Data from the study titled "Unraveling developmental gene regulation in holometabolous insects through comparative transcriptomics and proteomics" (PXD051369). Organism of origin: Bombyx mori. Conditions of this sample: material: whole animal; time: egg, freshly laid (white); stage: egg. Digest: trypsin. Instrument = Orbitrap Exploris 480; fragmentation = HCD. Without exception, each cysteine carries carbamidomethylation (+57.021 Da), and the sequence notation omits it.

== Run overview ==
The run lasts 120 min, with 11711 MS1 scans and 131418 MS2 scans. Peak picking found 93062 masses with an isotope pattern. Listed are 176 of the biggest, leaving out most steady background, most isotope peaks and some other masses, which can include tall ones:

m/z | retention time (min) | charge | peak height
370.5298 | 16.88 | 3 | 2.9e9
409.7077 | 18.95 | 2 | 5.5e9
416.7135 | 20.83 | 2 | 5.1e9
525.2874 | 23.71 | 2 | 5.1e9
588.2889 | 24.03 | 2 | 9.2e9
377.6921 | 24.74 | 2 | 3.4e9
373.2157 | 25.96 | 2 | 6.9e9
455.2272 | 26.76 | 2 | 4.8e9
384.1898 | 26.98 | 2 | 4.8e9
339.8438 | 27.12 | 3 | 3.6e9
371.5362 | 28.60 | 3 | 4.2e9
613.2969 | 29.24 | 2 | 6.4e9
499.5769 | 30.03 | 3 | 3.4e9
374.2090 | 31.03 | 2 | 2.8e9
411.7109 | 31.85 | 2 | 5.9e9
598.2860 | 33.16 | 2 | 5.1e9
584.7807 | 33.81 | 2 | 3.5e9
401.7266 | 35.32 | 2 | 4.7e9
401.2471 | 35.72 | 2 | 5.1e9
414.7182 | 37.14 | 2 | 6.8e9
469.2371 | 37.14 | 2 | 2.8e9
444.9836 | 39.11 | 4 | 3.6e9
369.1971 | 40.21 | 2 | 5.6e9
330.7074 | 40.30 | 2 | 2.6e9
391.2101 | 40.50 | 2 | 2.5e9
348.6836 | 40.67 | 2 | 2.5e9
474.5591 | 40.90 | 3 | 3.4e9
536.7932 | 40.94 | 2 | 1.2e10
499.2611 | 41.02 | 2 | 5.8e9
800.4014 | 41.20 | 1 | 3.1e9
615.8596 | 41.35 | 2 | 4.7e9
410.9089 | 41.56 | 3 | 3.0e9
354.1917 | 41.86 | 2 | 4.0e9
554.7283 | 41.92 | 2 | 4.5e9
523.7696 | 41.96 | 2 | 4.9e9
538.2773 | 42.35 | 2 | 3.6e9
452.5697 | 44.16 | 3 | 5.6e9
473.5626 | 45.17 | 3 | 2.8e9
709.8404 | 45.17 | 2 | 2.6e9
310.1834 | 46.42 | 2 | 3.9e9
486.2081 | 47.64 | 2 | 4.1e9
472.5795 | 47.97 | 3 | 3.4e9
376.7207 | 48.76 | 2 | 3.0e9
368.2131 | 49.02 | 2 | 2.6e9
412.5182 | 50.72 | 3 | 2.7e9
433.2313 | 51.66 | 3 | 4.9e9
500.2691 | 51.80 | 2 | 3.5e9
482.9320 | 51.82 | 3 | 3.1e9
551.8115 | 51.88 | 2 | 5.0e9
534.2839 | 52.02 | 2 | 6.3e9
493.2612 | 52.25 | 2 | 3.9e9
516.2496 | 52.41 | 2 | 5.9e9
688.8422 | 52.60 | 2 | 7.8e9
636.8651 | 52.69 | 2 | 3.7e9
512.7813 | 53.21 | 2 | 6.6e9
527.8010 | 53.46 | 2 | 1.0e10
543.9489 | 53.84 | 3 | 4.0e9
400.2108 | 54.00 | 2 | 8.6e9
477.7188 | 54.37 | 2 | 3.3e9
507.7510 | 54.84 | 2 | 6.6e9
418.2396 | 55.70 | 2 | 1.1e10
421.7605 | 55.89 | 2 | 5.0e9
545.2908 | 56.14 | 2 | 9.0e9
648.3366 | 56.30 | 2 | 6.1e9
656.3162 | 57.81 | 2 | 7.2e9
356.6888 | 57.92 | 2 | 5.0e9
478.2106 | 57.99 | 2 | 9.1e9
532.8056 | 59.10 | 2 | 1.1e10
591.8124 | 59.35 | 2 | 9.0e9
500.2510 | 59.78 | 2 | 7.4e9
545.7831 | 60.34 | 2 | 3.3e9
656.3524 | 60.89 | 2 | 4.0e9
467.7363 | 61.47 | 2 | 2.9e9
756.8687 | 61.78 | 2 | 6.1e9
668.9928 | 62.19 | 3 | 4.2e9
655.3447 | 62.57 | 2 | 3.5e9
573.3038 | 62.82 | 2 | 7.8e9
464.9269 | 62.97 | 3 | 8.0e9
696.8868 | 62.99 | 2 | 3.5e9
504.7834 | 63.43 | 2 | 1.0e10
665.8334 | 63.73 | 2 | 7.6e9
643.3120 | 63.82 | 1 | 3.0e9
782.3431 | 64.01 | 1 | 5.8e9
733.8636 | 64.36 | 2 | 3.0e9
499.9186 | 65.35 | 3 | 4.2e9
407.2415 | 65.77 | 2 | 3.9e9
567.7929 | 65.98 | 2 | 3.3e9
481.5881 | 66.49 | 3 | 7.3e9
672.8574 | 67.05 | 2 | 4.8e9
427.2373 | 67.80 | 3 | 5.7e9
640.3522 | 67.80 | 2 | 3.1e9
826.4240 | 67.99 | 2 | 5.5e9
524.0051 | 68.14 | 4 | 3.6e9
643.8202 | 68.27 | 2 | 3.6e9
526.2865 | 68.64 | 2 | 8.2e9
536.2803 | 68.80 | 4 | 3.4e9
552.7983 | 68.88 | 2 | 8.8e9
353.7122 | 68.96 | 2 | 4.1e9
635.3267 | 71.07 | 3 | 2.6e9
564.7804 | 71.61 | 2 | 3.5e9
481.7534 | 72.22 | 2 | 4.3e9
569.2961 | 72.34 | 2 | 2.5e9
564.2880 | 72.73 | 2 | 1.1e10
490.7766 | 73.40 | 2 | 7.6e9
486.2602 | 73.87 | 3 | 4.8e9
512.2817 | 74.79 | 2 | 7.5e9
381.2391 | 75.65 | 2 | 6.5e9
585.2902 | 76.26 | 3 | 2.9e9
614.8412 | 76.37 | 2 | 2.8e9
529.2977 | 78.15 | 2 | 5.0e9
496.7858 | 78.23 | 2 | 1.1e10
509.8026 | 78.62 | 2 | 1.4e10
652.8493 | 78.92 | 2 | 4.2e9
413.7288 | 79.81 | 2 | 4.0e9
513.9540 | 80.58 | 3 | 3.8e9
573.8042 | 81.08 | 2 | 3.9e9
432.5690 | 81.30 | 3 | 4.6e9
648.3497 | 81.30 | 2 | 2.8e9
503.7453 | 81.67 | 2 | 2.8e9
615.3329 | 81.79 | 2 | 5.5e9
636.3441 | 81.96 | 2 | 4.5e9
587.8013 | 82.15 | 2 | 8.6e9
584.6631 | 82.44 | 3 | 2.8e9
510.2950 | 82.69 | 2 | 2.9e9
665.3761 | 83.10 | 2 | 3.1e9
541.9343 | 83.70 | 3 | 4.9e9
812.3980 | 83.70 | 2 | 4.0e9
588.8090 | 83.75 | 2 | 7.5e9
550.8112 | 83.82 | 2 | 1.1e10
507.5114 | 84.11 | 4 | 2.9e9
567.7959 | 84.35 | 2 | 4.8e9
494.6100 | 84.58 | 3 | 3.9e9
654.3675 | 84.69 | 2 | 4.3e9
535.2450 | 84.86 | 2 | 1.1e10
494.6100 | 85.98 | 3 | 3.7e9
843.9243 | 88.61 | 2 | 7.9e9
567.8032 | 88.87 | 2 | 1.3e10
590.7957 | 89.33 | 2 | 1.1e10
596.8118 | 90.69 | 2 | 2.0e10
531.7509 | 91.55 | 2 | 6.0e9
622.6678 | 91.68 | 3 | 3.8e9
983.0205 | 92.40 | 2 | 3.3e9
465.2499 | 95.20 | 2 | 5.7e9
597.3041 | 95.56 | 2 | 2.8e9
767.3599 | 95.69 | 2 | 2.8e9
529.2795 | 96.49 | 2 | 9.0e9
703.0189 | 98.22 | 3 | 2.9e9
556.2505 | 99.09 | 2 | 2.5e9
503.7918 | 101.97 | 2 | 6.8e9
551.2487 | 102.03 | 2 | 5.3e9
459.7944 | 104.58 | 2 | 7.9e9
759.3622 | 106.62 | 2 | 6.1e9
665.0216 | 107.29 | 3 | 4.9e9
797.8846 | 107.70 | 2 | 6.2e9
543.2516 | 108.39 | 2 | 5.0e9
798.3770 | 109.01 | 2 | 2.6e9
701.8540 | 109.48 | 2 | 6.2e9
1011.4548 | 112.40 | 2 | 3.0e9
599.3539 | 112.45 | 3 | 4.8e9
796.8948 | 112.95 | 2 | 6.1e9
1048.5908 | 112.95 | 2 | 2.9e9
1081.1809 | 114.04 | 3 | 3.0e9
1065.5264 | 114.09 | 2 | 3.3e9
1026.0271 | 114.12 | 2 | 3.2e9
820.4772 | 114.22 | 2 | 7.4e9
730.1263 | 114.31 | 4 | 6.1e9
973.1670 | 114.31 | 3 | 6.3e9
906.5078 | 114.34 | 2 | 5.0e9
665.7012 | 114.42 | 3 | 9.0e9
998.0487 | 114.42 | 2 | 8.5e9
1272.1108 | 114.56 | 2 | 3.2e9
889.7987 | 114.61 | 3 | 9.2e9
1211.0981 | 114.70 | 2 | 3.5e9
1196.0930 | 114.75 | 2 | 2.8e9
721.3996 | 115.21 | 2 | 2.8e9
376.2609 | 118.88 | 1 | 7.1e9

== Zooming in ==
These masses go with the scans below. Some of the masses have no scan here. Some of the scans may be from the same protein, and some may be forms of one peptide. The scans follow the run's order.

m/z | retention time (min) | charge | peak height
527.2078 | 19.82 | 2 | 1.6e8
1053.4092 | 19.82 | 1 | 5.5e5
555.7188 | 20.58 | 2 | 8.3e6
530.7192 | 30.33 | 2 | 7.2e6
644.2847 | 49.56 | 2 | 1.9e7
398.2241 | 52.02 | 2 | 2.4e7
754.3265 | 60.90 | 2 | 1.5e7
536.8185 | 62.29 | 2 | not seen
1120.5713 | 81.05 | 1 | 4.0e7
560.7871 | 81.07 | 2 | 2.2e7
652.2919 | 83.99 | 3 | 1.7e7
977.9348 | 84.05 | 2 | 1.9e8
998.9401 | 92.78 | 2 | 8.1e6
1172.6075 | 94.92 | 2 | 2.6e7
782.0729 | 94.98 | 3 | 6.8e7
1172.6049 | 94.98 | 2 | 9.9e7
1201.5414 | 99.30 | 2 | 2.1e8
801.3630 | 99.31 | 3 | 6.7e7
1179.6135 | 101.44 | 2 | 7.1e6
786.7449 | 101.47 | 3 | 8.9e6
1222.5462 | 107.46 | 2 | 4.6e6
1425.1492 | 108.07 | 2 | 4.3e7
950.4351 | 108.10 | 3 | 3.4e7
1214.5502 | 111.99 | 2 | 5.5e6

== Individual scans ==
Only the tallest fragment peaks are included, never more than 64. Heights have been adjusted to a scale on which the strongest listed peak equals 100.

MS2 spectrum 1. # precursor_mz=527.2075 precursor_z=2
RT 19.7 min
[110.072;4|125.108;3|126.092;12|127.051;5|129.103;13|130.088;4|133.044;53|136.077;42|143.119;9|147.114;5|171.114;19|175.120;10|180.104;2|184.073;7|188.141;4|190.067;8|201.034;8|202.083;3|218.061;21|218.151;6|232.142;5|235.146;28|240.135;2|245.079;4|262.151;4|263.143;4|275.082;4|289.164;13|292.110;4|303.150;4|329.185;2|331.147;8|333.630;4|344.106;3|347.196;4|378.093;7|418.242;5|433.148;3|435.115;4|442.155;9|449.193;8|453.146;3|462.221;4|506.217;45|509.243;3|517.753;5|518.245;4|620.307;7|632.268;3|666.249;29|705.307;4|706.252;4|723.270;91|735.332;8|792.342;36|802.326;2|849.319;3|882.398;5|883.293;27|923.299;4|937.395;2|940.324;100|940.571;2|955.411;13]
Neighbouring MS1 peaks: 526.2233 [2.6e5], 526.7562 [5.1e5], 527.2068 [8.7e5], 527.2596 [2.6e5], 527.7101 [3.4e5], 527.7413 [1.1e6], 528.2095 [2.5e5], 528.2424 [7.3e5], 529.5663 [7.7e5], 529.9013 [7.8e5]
Leading candidate: IGCGCGCGGR
Est. probability: 0.99
Close rivals: none found
Annotation: y1 at 175.120; y2 at 232.142; y3 at 289.164; y4 at 449.193; y5 at 506.217; y6 at 666.249; y6++ at 333.630; y7 at 723.270; y8++ at 442.155; y9 at 940.324; b2 at 171.114; b3 at 331.147; y9-NH3 at 923.299; a2 at 143.119; a3 at 303.150; internal-GC-CO at 190.067; internal-GC at 218.061; internal-GCG at 275.082; internal-CGC at 378.093; internal-GCGC at 435.115; immonium C(cam) at 133.044

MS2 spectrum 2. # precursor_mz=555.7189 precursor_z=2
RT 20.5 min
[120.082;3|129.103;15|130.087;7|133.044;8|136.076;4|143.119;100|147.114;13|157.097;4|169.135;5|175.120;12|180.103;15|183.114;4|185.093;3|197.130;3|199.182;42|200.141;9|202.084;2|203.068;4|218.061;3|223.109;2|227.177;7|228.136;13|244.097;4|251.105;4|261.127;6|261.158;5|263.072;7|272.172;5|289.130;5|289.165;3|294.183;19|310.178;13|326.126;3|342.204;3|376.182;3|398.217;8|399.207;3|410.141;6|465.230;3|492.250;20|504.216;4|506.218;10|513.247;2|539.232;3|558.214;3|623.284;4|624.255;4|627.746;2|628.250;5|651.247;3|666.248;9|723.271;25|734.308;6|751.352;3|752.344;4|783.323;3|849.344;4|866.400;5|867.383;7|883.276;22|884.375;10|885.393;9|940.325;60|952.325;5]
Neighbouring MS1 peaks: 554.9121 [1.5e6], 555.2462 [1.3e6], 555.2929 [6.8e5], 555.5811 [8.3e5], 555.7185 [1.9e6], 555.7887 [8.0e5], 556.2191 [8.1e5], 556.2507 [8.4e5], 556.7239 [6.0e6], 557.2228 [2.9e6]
Compared with scan 1, this peptide measures about 57.02 Da heavier. Recurring here: that scan's y1, y3, y5, y6, y7 and y9. Moved by the same mass: that scan's b2 to 228.136 (b3 here).
Leading candidate: GIGCGCGCGGR
Est. probability: 0.99
Close rivals: none found
Annotation: y1 at 175.120; y3 at 289.165; y5 at 506.218; y6 at 666.248; y7 at 723.271; y9 at 940.325; b3 at 228.136; a2 at 143.119; a3 at 200.141; immonium C(cam) at 133.044

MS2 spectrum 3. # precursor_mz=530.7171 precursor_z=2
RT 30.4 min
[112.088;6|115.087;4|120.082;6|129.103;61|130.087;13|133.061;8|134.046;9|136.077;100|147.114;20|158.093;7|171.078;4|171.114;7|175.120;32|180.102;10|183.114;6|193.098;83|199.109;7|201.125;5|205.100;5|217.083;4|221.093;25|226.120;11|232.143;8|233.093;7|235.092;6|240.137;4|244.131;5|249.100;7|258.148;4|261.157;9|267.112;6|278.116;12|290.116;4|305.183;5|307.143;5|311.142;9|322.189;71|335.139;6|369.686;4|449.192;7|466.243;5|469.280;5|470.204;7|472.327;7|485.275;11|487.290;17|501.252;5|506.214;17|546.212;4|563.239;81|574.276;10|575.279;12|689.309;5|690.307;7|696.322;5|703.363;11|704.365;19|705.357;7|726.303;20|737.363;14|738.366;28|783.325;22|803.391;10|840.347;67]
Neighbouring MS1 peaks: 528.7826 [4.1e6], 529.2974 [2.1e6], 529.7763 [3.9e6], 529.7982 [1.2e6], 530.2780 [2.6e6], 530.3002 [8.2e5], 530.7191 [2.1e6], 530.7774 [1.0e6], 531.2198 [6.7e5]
Leading candidate: GYGGYGGGCGR
Est. probability: 0.90
Close rivals: none found
Annotation: y1 at 175.120; y2 at 232.143; y4 at 449.192; y5 at 506.214; y6 at 563.239; y7 at 726.303; y8 at 783.325; y9 at 840.347; b2 at 221.093; b3 at 278.116; b4 at 335.139; y1-NH3 at 158.093; y6-NH3 at 546.212; a2 at 193.098; a4 at 307.143; immonium R-NH3 at 112.088; immonium Y at 136.077

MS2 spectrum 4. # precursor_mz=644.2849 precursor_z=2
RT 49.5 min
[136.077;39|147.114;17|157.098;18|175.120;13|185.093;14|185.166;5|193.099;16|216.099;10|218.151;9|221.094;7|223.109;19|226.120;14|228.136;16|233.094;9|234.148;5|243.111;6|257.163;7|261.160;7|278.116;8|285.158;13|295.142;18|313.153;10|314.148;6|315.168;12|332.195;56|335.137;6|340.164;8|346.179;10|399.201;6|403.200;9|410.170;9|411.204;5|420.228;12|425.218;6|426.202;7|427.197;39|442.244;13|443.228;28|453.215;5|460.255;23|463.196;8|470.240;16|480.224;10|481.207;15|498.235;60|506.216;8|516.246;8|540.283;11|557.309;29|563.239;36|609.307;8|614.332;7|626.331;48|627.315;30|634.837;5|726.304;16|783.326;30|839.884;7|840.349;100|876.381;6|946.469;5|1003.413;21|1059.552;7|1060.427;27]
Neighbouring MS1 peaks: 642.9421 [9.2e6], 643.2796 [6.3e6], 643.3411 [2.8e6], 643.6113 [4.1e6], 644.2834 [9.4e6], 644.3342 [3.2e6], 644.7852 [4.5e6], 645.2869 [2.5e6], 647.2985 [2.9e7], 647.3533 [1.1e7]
Compared with scan 3, this peptide measures about 227.14 Da heavier. The peaks in common include scan 3's y1, y5, y6, y7, y8 and y9.
Leading candidate: GGLGYGGYGGGCGR
Est. probability: 0.99
Close rivals: none found
Annotation: y1 at 175.120; y5 at 506.216; y6 at 563.239; y7 at 726.304; y8 at 783.326; y9 at 840.349; y10 at 1003.413; y11 at 1060.427; b3 at 228.136; b4 at 285.158; a4 at 257.163; internal-GYG at 278.116; internal-GYGG at 335.137; immonium Y at 136.077

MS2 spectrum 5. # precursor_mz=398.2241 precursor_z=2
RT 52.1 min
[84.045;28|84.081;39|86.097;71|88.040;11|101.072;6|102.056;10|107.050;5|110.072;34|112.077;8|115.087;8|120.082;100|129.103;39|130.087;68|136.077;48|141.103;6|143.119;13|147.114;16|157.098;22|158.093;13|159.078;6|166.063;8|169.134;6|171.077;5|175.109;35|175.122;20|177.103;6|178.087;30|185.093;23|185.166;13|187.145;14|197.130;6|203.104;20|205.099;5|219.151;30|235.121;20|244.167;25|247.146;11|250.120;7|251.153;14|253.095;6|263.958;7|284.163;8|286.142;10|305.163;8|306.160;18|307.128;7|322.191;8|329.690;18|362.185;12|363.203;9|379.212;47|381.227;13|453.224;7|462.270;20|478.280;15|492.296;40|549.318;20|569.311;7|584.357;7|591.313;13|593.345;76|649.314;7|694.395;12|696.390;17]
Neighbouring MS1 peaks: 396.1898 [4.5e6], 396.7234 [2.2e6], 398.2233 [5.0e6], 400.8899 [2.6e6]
Leading candidate: TTTLGFR
Est. probability: 0.99
Close rivals: none found
Annotation: y1 at 175.122; y2 at 322.191; y3 at 379.212; y4 at 492.296; y5 at 593.345; y6 at 694.395; b2 at 203.104; y1-NH3 at 158.093; y2-NH3 at 305.163; y3-NH3 at 362.185; b2-H2O at 185.093; b3-H2O at 286.142; a2 at 175.109; immonium L/I at 86.097; immonium F at 120.082

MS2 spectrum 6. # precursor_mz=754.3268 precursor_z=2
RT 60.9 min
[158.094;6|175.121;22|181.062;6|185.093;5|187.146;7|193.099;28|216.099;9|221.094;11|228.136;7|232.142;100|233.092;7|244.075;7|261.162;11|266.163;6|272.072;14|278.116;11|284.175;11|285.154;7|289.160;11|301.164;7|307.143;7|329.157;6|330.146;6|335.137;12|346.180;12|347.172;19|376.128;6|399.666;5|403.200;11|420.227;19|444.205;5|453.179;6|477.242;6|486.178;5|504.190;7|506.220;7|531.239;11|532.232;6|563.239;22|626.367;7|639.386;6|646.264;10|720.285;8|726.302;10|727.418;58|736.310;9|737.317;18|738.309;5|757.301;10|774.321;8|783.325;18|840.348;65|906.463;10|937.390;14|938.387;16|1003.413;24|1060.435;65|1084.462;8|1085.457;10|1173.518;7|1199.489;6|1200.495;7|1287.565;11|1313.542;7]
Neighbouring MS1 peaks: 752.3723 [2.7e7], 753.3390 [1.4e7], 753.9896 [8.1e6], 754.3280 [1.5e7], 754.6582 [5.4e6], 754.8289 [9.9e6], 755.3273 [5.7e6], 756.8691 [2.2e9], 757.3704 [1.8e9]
Compared with scan 4, this peptide measures about 220.08 Da heavier. Shared peaks include that scan's y1, y5, y6, y7, y8, y9, y10 and y11.
Leading candidate: GYGGLGYGGYGGGCGR
Est. probability: 0.99
Close rivals: none found
Annotation: y1 at 175.121; y2 at 232.142; y5 at 506.220; y6 at 563.239; y7 at 726.302; y8 at 783.325; y9 at 840.348; y10 at 1003.413; y11 at 1060.435; y12 at 1173.518; y14 at 1287.565; b2 at 221.094; b3 at 278.116; b4 at 335.137; y1-NH3 at 158.094; a2 at 193.099; a4 at 307.143; internal-GGL at 228.136

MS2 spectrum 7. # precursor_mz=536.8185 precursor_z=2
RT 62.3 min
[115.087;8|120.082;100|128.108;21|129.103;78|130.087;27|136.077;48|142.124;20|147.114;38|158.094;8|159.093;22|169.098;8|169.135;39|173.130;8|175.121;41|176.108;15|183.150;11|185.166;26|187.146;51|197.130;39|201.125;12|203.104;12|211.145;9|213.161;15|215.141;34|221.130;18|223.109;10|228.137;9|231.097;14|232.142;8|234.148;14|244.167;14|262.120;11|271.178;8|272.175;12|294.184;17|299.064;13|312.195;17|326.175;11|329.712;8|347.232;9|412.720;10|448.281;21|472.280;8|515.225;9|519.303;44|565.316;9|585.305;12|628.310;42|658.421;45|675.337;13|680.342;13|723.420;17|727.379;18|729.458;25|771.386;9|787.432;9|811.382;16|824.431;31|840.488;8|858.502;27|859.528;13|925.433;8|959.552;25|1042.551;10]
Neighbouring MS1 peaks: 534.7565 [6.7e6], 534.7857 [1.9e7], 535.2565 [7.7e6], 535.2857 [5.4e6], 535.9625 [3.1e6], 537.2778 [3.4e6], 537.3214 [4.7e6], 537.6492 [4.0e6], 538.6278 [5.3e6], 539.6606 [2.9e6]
Leading candidate: ITEAPITISK
Est. probability: 0.99
Close rivals: none found
Annotation: y1 at 147.114; y2 at 234.148; y3 at 347.232; y4 at 448.281; y6 at 658.421; y6++ at 329.712; y7 at 729.458; y8 at 858.502; y9 at 959.552; b2 at 215.141; y1-H2O at 129.103; y1-NH3 at 130.087; y8-H2O at 840.488; b2-H2O at 197.130; b3-H2O at 326.175; a2 at 187.146; internal-PIT-H2O at 294.184; internal-PIT at 312.195

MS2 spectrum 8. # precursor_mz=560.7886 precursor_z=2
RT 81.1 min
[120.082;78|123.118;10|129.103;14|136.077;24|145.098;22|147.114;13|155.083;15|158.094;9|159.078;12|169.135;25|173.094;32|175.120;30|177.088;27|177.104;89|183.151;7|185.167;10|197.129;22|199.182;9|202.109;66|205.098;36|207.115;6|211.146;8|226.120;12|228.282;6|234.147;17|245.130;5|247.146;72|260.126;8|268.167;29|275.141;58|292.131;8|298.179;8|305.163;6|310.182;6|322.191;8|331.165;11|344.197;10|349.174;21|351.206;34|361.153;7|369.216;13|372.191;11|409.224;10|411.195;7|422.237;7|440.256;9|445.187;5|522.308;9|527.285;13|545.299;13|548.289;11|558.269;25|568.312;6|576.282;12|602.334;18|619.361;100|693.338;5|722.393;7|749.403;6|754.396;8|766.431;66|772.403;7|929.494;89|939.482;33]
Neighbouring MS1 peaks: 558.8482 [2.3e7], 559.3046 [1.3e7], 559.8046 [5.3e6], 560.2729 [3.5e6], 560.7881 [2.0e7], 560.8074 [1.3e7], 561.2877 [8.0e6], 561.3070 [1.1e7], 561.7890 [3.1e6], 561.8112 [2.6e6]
Leading candidate: GFSGGGLPVATAS
Est. probability: 0.85
Close rivals: none of these, 0.15
Annotation: y2 at 177.088; y4 at 349.174; y6 at 545.299; b2 at 205.098; b3 at 292.131; b7 at 576.282; b9 at 772.403; y2-H2O at 159.078; y3-H2O at 260.126; y4-H2O at 331.165; y6-H2O at 527.285; b6-H2O at 445.187; b7-H2O at 558.269; b9-H2O at 754.396; a2 at 177.104; a7 at 548.289; internal-GLP at 268.167; internal-PVAT at 369.216; internal-PVATA at 440.256; immonium F at 120.082

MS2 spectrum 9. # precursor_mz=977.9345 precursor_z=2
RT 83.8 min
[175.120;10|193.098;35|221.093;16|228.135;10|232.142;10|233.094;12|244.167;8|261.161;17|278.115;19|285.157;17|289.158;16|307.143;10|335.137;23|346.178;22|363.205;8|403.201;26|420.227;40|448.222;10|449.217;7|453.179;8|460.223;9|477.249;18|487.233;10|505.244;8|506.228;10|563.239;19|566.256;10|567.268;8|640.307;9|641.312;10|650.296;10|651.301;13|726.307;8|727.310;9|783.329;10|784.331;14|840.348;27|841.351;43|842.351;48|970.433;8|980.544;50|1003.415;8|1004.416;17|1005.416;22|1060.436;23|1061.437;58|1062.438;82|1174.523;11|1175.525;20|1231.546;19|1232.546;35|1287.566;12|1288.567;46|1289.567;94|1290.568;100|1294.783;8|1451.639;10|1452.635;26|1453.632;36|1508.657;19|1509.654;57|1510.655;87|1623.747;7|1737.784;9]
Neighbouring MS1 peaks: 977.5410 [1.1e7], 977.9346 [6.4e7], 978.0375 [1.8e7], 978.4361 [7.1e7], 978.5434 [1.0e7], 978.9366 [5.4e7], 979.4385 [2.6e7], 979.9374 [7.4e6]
Compared with scan 6, this peptide measures about 447.22 Da heavier. Shared peaks include that scan's y2, y6, y7, y8, y9, y10, y11 and y14.
Leading candidate: GYGGLGYGGLGYGGYGGGCGR
Est. probability: 0.99
Close rivals: none found
Annotation: y1 at 175.120; y2 at 232.142; y6 at 563.239; y7 at 726.307; y8 at 783.329; y9 at 840.348; y10 at 1003.415; y11 at 1060.436; y14 at 1287.566; b2 at 221.093; b3 at 278.115; b4 at 335.137; b5 at 448.222; b6 at 505.244; b6-H2O at 487.233; b7-H2O at 650.296; a2 at 193.098; a4 at 307.143; a5 at 420.227; a6 at 477.249

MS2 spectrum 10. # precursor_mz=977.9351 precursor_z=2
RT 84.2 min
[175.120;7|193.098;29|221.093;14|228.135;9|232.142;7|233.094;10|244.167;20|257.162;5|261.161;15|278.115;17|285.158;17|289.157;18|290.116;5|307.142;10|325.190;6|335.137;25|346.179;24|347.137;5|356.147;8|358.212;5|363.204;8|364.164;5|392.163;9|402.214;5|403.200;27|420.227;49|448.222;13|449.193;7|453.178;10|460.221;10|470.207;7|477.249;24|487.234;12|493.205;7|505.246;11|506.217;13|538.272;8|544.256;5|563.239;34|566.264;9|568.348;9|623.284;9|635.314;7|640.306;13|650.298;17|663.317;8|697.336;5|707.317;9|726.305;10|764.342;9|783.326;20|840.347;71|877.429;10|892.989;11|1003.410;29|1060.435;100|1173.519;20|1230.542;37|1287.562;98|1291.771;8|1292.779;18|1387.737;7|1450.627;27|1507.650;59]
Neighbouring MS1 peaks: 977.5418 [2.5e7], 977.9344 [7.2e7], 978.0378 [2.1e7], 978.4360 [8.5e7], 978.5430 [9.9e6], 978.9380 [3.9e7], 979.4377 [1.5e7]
Same precursor as scan 9 and at about the same time. Shared peaks include that scan's y2, y6, y7, y8, y9, y10, y11 and y14.
Leading candidate: GYGGLGYGGLGYGGYGGGCGR
Est. probability: 0.99
Close rivals: none found
Annotation: y1 at 175.120; y2 at 232.142; y4 at 449.193; y5 at 506.217; y6 at 563.239; y7 at 726.305; y8 at 783.326; y9 at 840.347; y10 at 1003.410; y11 at 1060.435; y12 at 1173.519; y13 at 1230.542; y14 at 1287.562; y15 at 1450.627; y16 at 1507.650; b2 at 221.093; b3 at 278.115; b4 at 335.137; b5 at 448.222; b6 at 505.246; b6-H2O at 487.234; b7-H2O at 650.298; b8-H2O at 707.317; b9-H2O at 764.342; b10-H2O at 877.429; a2 at 193.098; a4 at 307.142; a5 at 420.227; a6 at 477.249; internal-GGL at 228.135; internal-GGLG at 285.158
Probably mixed in: VAPEEHPVLLTEAPLNPK/2 at m/z 977.54, with y2 at 244.167; y3 at 358.212; y5 at 568.348; b6 at 663.317; y12 at 1291.771

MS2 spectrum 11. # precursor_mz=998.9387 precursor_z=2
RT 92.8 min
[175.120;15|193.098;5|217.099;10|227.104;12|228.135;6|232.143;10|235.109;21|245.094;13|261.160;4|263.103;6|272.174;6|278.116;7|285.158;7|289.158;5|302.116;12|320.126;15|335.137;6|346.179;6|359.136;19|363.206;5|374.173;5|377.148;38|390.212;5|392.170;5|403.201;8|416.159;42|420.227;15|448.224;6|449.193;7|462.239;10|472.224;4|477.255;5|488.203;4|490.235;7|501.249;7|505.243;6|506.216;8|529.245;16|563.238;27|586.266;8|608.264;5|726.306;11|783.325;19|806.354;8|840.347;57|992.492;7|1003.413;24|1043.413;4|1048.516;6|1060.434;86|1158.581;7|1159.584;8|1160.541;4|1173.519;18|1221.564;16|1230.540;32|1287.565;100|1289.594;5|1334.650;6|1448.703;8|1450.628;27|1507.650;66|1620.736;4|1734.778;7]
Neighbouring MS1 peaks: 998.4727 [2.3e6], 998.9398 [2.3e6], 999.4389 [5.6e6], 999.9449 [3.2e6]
Leading candidate: [Acetyl]-GYGGLGYGGLGYGGYGGGCGR
Est. probability: 0.40
Close rivals: none of these, 0.60
Annotation: y1 at 175.120; y2 at 232.143; y3 at 392.170; y4 at 449.193; y5 at 506.216; y6 at 563.238; y7 at 726.306; y8 at 783.325; y9 at 840.347; y10 at 1003.413; y11 at 1060.434; y12 at 1173.519; y13 at 1230.540; y14 at 1287.565; y15 at 1450.628; y16 at 1507.650; y17 at 1620.736; y19 at 1734.778; b2 at 263.103; b3 at 320.126; b4 at 377.148; b5 at 490.235; y11-NH3 at 1043.413; b2-H2O at 245.094; b3-H2O at 302.116; b4-H2O at 359.136; b5-H2O at 472.224; b6-H2O at 529.245; b9-H2O at 806.354; a2 at 235.109; a5 at 462.239; internal-GGL at 228.135; internal-YGG at 278.116; internal-GGLG at 285.158; internal-GYGG at 335.137

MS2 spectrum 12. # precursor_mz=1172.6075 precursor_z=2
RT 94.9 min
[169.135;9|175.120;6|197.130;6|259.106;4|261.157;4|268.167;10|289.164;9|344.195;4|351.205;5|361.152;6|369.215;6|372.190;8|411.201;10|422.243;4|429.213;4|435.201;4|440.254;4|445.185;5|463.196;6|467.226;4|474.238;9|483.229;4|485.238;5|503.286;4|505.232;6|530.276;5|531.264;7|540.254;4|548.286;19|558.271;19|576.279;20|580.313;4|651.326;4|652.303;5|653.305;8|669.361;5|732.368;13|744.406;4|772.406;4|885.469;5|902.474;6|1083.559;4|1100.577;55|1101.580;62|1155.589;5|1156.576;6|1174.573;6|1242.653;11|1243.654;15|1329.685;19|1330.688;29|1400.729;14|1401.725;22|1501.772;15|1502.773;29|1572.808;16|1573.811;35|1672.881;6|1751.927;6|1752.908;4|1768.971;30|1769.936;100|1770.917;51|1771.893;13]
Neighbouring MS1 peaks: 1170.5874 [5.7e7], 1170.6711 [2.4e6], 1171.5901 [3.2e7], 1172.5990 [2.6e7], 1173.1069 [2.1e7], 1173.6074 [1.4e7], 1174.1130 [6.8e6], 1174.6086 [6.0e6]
Relative to scan 8, this peptide measures about 1223.64 Da heavier. The peaks in common include scan 8's b7 and b9. Shifted by that mass: scan 8's y2 to 1400.729 (y15 here), y4 to 1572.808 (y17 here).
Leading candidate: GFSGGGLPVATASAAPTGLGVASENR
Est. probability: 0.99
Close rivals: none found
Annotation: y1 at 175.120; y2 at 289.164; y7 at 732.368; y9 at 902.474; y11 at 1100.577; y13 at 1242.653; y14 at 1329.685; y15 at 1400.729; y16 at 1501.772; y17 at 1572.808; b6 at 463.196; b7 at 576.279; b9 at 772.406; y11-NH3 at 1083.559; b6-H2O at 445.185; b7-H2O at 558.271; b14-H2O at 1155.589; a6 at 435.201; a7 at 548.286; a9 at 744.406; internal-SGGG at 259.106; internal-GLP at 268.167; internal-PVAT at 369.215; internal-PVATA at 440.254; y11 isotope at 1101.580; y13 isotope at 1243.654; y14 isotope at 1330.688; y15 isotope at 1401.725

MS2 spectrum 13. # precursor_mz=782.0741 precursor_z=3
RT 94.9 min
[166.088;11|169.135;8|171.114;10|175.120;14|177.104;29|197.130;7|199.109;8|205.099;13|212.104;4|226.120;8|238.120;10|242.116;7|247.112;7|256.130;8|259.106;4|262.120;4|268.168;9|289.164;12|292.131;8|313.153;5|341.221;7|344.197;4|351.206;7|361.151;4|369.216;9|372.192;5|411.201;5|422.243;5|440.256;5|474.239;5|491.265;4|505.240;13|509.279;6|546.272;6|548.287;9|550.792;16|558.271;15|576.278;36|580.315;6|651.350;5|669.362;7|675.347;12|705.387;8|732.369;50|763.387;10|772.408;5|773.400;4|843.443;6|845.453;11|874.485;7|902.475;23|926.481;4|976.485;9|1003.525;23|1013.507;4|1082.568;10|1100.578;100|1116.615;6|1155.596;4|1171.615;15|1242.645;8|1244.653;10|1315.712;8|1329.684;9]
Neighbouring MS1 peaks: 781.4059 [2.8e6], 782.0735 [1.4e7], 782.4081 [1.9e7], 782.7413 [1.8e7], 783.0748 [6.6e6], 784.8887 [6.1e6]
Same neutral mass as scan 12, in a different charge state and at about the same time. The peaks in common include that scan's b9, y1, y2, y7, y9, y11, y13 and y14.
Leading candidate: GFSGGGLPVATASAAPTGLGVASENR
Est. probability: 0.99
Close rivals: none found
Annotation: y1 at 175.120; y2 at 289.164; y4 at 505.240; y6 at 675.347; y7 at 732.369; y8 at 845.453; y9 at 902.475; y10 at 1003.525; y11 at 1100.578; y11++ at 550.792; y12 at 1171.615; y13 at 1242.645; y14 at 1329.684; b2 at 205.099; b3 at 292.131; b7 at 576.278; b9 at 772.408; b10 at 843.443; y11-H2O at 1082.568; b7-H2O at 558.271; b11-H2O at 926.481; b14-H2O at 1155.596; a2 at 177.104; a7 at 548.287; internal-PV-CO at 169.135; internal-GL at 171.114; internal-PV at 197.130; internal-PT at 199.109; internal-PTG-H2O at 238.120; internal-PTG at 256.130; internal-SGGG at 259.106; internal-GLP at 268.168; internal-LGVA at 341.221; internal-PVAT at 369.216; internal-PVATA at 440.256

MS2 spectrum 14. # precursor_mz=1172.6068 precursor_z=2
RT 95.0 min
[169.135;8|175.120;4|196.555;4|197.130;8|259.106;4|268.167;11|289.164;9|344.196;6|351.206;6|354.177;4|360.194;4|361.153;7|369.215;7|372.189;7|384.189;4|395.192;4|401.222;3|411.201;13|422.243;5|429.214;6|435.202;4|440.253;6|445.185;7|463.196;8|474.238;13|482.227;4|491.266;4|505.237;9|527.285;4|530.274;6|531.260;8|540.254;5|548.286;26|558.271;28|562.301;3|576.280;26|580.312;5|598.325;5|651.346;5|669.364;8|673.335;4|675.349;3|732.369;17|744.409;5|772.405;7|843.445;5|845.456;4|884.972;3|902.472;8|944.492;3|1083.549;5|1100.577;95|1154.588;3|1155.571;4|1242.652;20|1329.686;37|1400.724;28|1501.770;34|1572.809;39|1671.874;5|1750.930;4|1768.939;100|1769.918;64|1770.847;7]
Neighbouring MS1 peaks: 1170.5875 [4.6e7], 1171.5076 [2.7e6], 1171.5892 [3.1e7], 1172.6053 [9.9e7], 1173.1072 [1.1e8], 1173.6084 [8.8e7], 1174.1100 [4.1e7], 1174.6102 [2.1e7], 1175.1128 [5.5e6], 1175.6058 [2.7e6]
The same precursor as scan 12 and at about the same time. Recurring here: scan 12's y7, y9, y11, y13, y14, y15, y16 and y17.
Leading candidate: GFSGGGLPVATASAAPTGLGVASENR
Est. probability: 0.99
Close rivals: none found
Annotation: y1 at 175.120; y2 at 289.164; y4 at 505.237; y6 at 675.349; y7 at 732.369; y8 at 845.456; y9 at 902.472; y11 at 1100.577; y13 at 1242.652; y14 at 1329.686; y15 at 1400.724; y16 at 1501.770; y17 at 1572.809; y18 at 1671.874; y19++ at 884.972; b6 at 463.196; b7 at 576.280; b8 at 673.335; b9 at 772.405; b10 at 843.445; b11 at 944.492; b21 at 1768.939; y11-NH3 at 1083.549; y12-NH3 at 1154.588; b6-H2O at 445.185; b7-H2O at 558.271; b21-H2O at 1750.930; a6 at 435.202; a7 at 548.286; a9 at 744.409; internal-PV-CO at 169.135; internal-PV at 197.130; internal-SGGG at 259.106; internal-GLP at 268.167; internal-PVAT at 369.215; internal-PVATA at 440.253; internal-PVATAS at 527.285

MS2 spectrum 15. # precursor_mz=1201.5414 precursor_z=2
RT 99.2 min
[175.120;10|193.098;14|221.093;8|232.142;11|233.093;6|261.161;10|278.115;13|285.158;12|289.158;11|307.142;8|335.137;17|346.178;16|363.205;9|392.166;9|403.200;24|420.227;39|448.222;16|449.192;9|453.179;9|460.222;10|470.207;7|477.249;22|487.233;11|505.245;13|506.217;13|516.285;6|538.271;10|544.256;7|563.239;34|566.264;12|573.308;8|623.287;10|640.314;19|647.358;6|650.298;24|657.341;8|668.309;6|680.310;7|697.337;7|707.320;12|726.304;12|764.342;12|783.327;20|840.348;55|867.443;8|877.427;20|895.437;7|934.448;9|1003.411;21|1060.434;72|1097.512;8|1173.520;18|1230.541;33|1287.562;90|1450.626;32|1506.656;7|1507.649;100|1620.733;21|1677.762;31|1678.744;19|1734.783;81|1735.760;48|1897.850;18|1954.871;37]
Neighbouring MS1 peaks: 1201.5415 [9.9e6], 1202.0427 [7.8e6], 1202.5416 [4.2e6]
Against scan 10, the neutral mass is about 447.21 Da heavier. Shared peaks include scan 10's y9, y10, y11, y12, y13, y14, y15 and y16.
Leading candidate: GYGGLGYGGLGYGGLGYGGYGGGCGR
Est. probability: 0.99
Close rivals: none found
Annotation: y1 at 175.120; y2 at 232.142; y4 at 449.192; y5 at 506.217; y6 at 563.239; y7 at 726.304; y8 at 783.327; y9 at 840.348; y10 at 1003.411; y11 at 1060.434; y12 at 1173.520; y13 at 1230.541; y14 at 1287.562; y15 at 1450.626; y16 at 1507.649; y17 at 1620.733; y18 at 1677.762; y19 at 1734.783; y20 at 1897.850; y21 at 1954.871; b2 at 221.093; b3 at 278.115; b4 at 335.137; b5 at 448.222; b6 at 505.245; b7 at 668.309; b10 at 895.437; b6-H2O at 487.233; b7-H2O at 650.298; b8-H2O at 707.320; b9-H2O at 764.342; b10-H2O at 877.427; b11-H2O at 934.448; b12-H2O at 1097.512; a2 at 193.098; a4 at 307.142; a5 at 420.227; a6 at 477.249; a7 at 640.314; a10 at 867.443; internal-GGLG at 285.158

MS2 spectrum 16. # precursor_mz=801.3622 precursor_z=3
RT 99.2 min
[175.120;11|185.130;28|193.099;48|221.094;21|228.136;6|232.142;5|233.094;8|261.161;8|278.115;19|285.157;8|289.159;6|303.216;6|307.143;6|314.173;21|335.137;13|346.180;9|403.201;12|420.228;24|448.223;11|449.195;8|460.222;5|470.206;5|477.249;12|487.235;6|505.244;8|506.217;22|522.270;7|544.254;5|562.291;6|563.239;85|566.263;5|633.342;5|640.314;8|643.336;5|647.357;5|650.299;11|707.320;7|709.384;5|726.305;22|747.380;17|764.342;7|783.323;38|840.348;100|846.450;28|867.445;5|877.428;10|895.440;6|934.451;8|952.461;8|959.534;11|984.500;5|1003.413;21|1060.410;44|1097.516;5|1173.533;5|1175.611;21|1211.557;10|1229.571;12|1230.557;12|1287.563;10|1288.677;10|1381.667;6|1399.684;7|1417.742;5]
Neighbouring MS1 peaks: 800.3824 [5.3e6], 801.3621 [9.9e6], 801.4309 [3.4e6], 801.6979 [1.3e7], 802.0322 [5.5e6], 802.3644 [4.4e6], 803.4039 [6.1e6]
Same neutral mass as scan 15, in a different charge state and at about the same time. Shared peaks include that scan's y4, y5, y6, y7, y8, y9, y10 and y14.
Leading candidate: GYGGLGYGGLGYGGLGYGGYGGGCGR
Est. probability: 0.99
Close rivals: none found
Annotation: y1 at 175.120; y2 at 232.142; y4 at 449.195; y5 at 506.217; y6 at 563.239; y7 at 726.305; y8 at 783.323; y9 at 840.348; y10 at 1003.413; y14 at 1287.563; b2 at 221.094; b3 at 278.115; b4 at 335.137; b5 at 448.223; b6 at 505.244; b10 at 895.440; b11 at 952.461; b14 at 1229.571; b16 at 1399.684; b6-H2O at 487.235; b7-H2O at 650.299; b8-H2O at 707.320; b9-H2O at 764.342; b10-H2O at 877.428; b11-H2O at 934.451; b12-H2O at 1097.516; b14-H2O at 1211.557; b16-H2O at 1381.667; a2 at 193.099; a4 at 307.143; a5 at 420.228; a6 at 477.249; a10 at 867.445; internal-GGL at 228.136; internal-GGLG at 285.157

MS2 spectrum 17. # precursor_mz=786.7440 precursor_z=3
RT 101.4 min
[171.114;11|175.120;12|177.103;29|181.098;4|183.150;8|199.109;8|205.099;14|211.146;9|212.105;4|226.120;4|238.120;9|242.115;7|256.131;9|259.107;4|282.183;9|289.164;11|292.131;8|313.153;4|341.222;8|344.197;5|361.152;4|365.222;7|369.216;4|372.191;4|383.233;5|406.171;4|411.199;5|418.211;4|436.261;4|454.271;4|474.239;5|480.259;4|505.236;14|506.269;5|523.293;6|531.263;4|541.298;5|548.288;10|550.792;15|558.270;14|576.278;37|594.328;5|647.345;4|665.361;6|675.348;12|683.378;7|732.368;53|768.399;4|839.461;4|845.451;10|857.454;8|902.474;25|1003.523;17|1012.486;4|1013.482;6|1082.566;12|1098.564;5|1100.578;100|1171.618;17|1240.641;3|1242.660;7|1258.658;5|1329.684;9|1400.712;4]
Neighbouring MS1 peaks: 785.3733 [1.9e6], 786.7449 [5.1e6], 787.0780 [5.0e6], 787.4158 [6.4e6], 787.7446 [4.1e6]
Against scan 8, this peptide measures about 1237.65 Da heavier. The peaks in common include scan 8's b2, b3 and b7.
Leading candidate: GFSGGGLPVATASAAPTGLGIASENR
Est. probability: 0.90
Close rivals: none found
Annotation: y1 at 175.120; y2 at 289.164; y3 at 418.211; y4 at 505.236; b2 at 205.099; b3 at 292.131; b5 at 406.171; b7 at 576.278; b7-H2O at 558.270; a2 at 177.103; a7 at 548.288; internal-PTG-H2O at 238.120; internal-PTG at 256.131; internal-SGGG at 259.107; internal-GLGI at 341.222; internal-PVAT at 369.216

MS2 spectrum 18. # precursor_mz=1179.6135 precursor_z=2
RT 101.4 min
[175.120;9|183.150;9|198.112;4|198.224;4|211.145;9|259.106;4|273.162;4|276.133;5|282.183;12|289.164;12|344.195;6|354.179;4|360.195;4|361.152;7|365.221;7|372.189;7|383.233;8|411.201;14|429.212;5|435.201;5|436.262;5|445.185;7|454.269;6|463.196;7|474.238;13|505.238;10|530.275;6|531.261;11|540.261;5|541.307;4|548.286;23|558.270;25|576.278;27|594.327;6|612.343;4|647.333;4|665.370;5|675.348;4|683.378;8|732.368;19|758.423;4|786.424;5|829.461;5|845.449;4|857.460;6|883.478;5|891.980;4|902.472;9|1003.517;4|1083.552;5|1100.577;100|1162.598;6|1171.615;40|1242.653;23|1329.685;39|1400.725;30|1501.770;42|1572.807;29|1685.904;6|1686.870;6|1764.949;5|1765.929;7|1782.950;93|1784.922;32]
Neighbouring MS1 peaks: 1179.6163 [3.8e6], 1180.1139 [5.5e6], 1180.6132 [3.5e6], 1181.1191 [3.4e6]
Same neutral mass as scan 17, at another charge and at about the same time. The peaks in common include scan 17's b7, y1, y2 and y4.
Leading candidate: GFSGGGLPVATASAAPTGLGIASENR
Est. probability: 0.90
Close rivals: none found
Annotation: y1 at 175.120; y2 at 289.164; y4 at 505.238; y18 at 1685.904; y19++ at 891.980; b6 at 463.196; b7 at 576.278; b21 at 1782.950; y19-NH3 at 1765.929; y19-NH3++ at 883.478; b6-H2O at 445.185; b7-H2O at 558.270; b21-H2O at 1764.949; a6 at 435.201; a7 at 548.286; internal-SGGG at 259.106

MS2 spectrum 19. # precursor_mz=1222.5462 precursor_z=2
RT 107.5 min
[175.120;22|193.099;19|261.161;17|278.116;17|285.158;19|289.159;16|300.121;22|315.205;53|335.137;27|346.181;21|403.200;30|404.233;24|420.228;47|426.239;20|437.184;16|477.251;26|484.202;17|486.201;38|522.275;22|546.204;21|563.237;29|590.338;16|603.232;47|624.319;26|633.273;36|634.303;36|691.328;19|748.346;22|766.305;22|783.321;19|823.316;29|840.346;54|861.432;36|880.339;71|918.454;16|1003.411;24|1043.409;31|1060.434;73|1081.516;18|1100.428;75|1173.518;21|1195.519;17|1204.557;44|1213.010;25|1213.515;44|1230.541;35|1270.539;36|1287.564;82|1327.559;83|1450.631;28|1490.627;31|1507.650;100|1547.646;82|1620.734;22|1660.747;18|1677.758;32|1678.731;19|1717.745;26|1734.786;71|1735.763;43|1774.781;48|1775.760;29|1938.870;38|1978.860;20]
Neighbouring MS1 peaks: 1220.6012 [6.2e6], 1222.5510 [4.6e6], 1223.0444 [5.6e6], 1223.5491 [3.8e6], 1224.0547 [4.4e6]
Leading candidate: unassigned

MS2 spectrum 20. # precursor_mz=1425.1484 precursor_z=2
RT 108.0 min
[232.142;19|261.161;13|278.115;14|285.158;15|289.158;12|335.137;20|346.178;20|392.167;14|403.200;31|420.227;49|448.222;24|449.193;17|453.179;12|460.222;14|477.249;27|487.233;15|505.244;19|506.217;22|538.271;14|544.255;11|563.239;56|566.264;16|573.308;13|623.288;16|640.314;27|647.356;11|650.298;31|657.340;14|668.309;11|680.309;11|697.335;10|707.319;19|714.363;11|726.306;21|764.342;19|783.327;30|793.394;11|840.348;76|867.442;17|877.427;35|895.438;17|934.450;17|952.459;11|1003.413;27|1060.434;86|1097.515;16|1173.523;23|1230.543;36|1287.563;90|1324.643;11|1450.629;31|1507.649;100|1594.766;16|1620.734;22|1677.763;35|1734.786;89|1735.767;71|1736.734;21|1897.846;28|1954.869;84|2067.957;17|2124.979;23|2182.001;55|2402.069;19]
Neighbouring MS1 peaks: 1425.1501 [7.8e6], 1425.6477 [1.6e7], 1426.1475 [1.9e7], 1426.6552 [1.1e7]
Relative to scan 15, the neutral mass is about 447.21 Da heavier. Recurring here: scan 15's y14, y15, y16, y17, y18, y19, y20 and y21.
Leading candidate: GYGGLGYGGLGYGGLGYGGLGYGGYGGGCGR
Est. probability: 0.99
Close rivals: none found
Annotation: y2 at 232.142; y4 at 449.193; y5 at 506.217; y6 at 563.239; y7 at 726.306; y8 at 783.327; y9 at 840.348; y10 at 1003.413; y11 at 1060.434; y12 at 1173.523; y13 at 1230.543; y14 at 1287.563; y15 at 1450.629; y16 at 1507.649; y17 at 1620.734; y18 at 1677.763; y19 at 1734.786; y20 at 1897.846; y21 at 1954.869; y22 at 2067.957; y23 at 2124.979; y24 at 2182.001; y26 at 2402.069; b3 at 278.115; b4 at 335.137; b5 at 448.222; b6 at 505.244; b7 at 668.309; b10 at 895.438; b11 at 952.459; b6-H2O at 487.233; b7-H2O at 650.298; b8-H2O at 707.319; b9-H2O at 764.342; b10-H2O at 877.427; b11-H2O at 934.450; b12-H2O at 1097.515; b15-H2O at 1324.643; a5 at 420.227; a6 at 477.249; a7 at 640.314; a10 at 867.442; internal-GGLG at 285.158

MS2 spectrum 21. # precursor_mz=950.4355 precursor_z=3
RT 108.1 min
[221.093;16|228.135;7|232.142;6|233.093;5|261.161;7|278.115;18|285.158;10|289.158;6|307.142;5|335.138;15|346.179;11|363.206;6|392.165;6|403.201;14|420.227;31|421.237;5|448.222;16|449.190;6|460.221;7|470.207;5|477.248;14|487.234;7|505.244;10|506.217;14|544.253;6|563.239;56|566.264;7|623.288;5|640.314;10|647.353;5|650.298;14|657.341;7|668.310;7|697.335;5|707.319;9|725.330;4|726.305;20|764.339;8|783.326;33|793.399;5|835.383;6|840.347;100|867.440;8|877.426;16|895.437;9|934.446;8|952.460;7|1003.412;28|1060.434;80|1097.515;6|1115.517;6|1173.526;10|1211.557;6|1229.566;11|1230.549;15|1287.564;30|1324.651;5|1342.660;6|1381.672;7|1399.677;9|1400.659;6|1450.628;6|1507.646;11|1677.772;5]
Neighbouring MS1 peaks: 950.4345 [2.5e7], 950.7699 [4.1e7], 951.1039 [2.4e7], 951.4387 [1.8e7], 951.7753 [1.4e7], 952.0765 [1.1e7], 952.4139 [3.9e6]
Same neutral mass as scan 20, at another charge and at about the same time. The peaks in common include scan 20's y9, y10, y11, y12, y13, y14, y15 and y16.
Leading candidate: GYGGLGYGGLGYGGLGYGGLGYGGYGGGCGR
Est. probability: 0.99
Close rivals: none found
Annotation: y2 at 232.142; y5 at 506.217; y6 at 563.239; y7 at 726.305; y8 at 783.326; y8++ at 392.165; y9 at 840.347; y10 at 1003.412; y11 at 1060.434; y12 at 1173.526; y13 at 1230.549; y14 at 1287.564; y15 at 1450.628; y16 at 1507.646; b2 at 221.093; b3 at 278.115; b4 at 335.138; b5 at 448.222; b6 at 505.244; b7 at 668.310; b8 at 725.330; b10 at 895.437; b11 at 952.460; b12 at 1115.517; b14 at 1229.566; b15 at 1342.660; b16 at 1399.677; b6-H2O at 487.234; b7-H2O at 650.298; b8-H2O at 707.319; b9-H2O at 764.339; b10-H2O at 877.426; b11-H2O at 934.446; b12-H2O at 1097.515; b14-H2O at 1211.557; b15-H2O at 1324.651; b16-H2O at 1381.672; a4 at 307.142; a5 at 420.227; a6 at 477.248; a7 at 640.314; a8 at 697.335; a10 at 867.440; internal-GGL at 228.135; internal-GGLG at 285.158

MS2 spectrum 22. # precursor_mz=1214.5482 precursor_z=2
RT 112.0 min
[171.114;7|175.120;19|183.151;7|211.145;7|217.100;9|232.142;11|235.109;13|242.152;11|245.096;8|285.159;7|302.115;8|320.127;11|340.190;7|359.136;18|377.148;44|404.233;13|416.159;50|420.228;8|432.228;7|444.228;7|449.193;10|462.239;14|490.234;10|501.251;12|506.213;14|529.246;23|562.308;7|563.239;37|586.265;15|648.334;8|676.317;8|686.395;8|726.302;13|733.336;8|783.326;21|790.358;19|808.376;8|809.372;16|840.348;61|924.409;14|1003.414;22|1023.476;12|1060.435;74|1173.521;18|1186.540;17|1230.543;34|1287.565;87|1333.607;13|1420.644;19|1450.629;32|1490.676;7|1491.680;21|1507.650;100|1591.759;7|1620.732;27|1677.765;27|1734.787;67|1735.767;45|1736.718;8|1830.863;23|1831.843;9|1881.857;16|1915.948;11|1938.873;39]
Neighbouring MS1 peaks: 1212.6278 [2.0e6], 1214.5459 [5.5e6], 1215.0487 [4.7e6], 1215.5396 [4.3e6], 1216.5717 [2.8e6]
Leading candidate: unknown

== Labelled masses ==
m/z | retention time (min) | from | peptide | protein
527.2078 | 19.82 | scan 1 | IGCGCGCGGR | Chorion class B protein L11 (P08827)
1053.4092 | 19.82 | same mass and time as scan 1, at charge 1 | IGCGCGCGGR | Chorion class B protein L11 (P08827)
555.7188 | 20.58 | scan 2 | GIGCGCGCGGR | Chorion class B protein L11 (P08827)
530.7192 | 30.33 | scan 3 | GYGGYGGGCGR | Chorion class B protein L11 (P08827)
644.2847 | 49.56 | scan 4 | GGLGYGGYGGGCGR | Chorion class B protein L11 (P08827)
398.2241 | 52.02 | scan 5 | TTTLGFR | Proteasome subunit beta (A0A8R2AI95)
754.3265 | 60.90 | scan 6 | GYGGLGYGGYGGGCGR | Chorion class B protein L11 (P08827)
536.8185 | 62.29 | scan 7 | ITEAPITISK | Rab3 GTPase-activating protein catalytic subunit (A0A8R2LUA3)
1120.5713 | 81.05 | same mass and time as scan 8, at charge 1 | GFSGGGLPVATAS | Chorion class B protein L11 (P08827)
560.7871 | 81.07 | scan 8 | GFSGGGLPVATAS | Chorion class B protein L11 (P08827)
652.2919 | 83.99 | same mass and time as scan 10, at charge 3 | GYGGLGYGGLGYGGYGGGCGR | Chorion class B protein L11 (P08827)
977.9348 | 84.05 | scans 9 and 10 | GYGGLGYGGLGYGGYGGGCGR | Chorion class B protein L11 (P08827)
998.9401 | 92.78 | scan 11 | [Acetyl]-GYGGLGYGGLGYGGYGGGCGR (only a guess) | Chorion class B protein L11 (P08827), if the peptide is right
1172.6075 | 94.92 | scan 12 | GFSGGGLPVATASAAPTGLGVASENR | a variant or close relative of Chorion class B protein L11 (P08827)
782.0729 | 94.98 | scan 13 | GFSGGGLPVATASAAPTGLGVASENR | a variant or close relative of Chorion class B protein L11 (P08827)
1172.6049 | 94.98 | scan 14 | GFSGGGLPVATASAAPTGLGVASENR | a variant or close relative of Chorion class B protein L11 (P08827)
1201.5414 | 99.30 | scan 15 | GYGGLGYGGLGYGGLGYGGYGGGCGR | Chorion class B protein L11 (P08827)
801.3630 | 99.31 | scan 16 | GYGGLGYGGLGYGGLGYGGYGGGCGR | Chorion class B protein L11 (P08827)
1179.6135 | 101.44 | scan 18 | GFSGGGLPVATASAAPTGLGIASENR | Chorion class B protein L11 (P08827)
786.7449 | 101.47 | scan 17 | GFSGGGLPVATASAAPTGLGIASENR | Chorion class B protein L11 (P08827)
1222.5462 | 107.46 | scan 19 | unassigned | -
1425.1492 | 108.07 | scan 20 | GYGGLGYGGLGYGGLGYGGLGYGGYGGGCGR | a variant or close relative of Chorion class B protein L11 (P08827)
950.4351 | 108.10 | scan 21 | GYGGLGYGGLGYGGLGYGGLGYGGYGGGCGR | a variant or close relative of Chorion class B protein L11 (P08827)
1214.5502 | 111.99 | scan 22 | unassigned | -

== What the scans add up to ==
- Scans 1, 2, 3, 4, 6, 8, 9, 10, 12, 13, 14, 15, 16, 17, 18, 20 and 21: 11 peptides of Chorion class B protein L11 (P08827) or of its close relatives. Scan 11 may belong here too.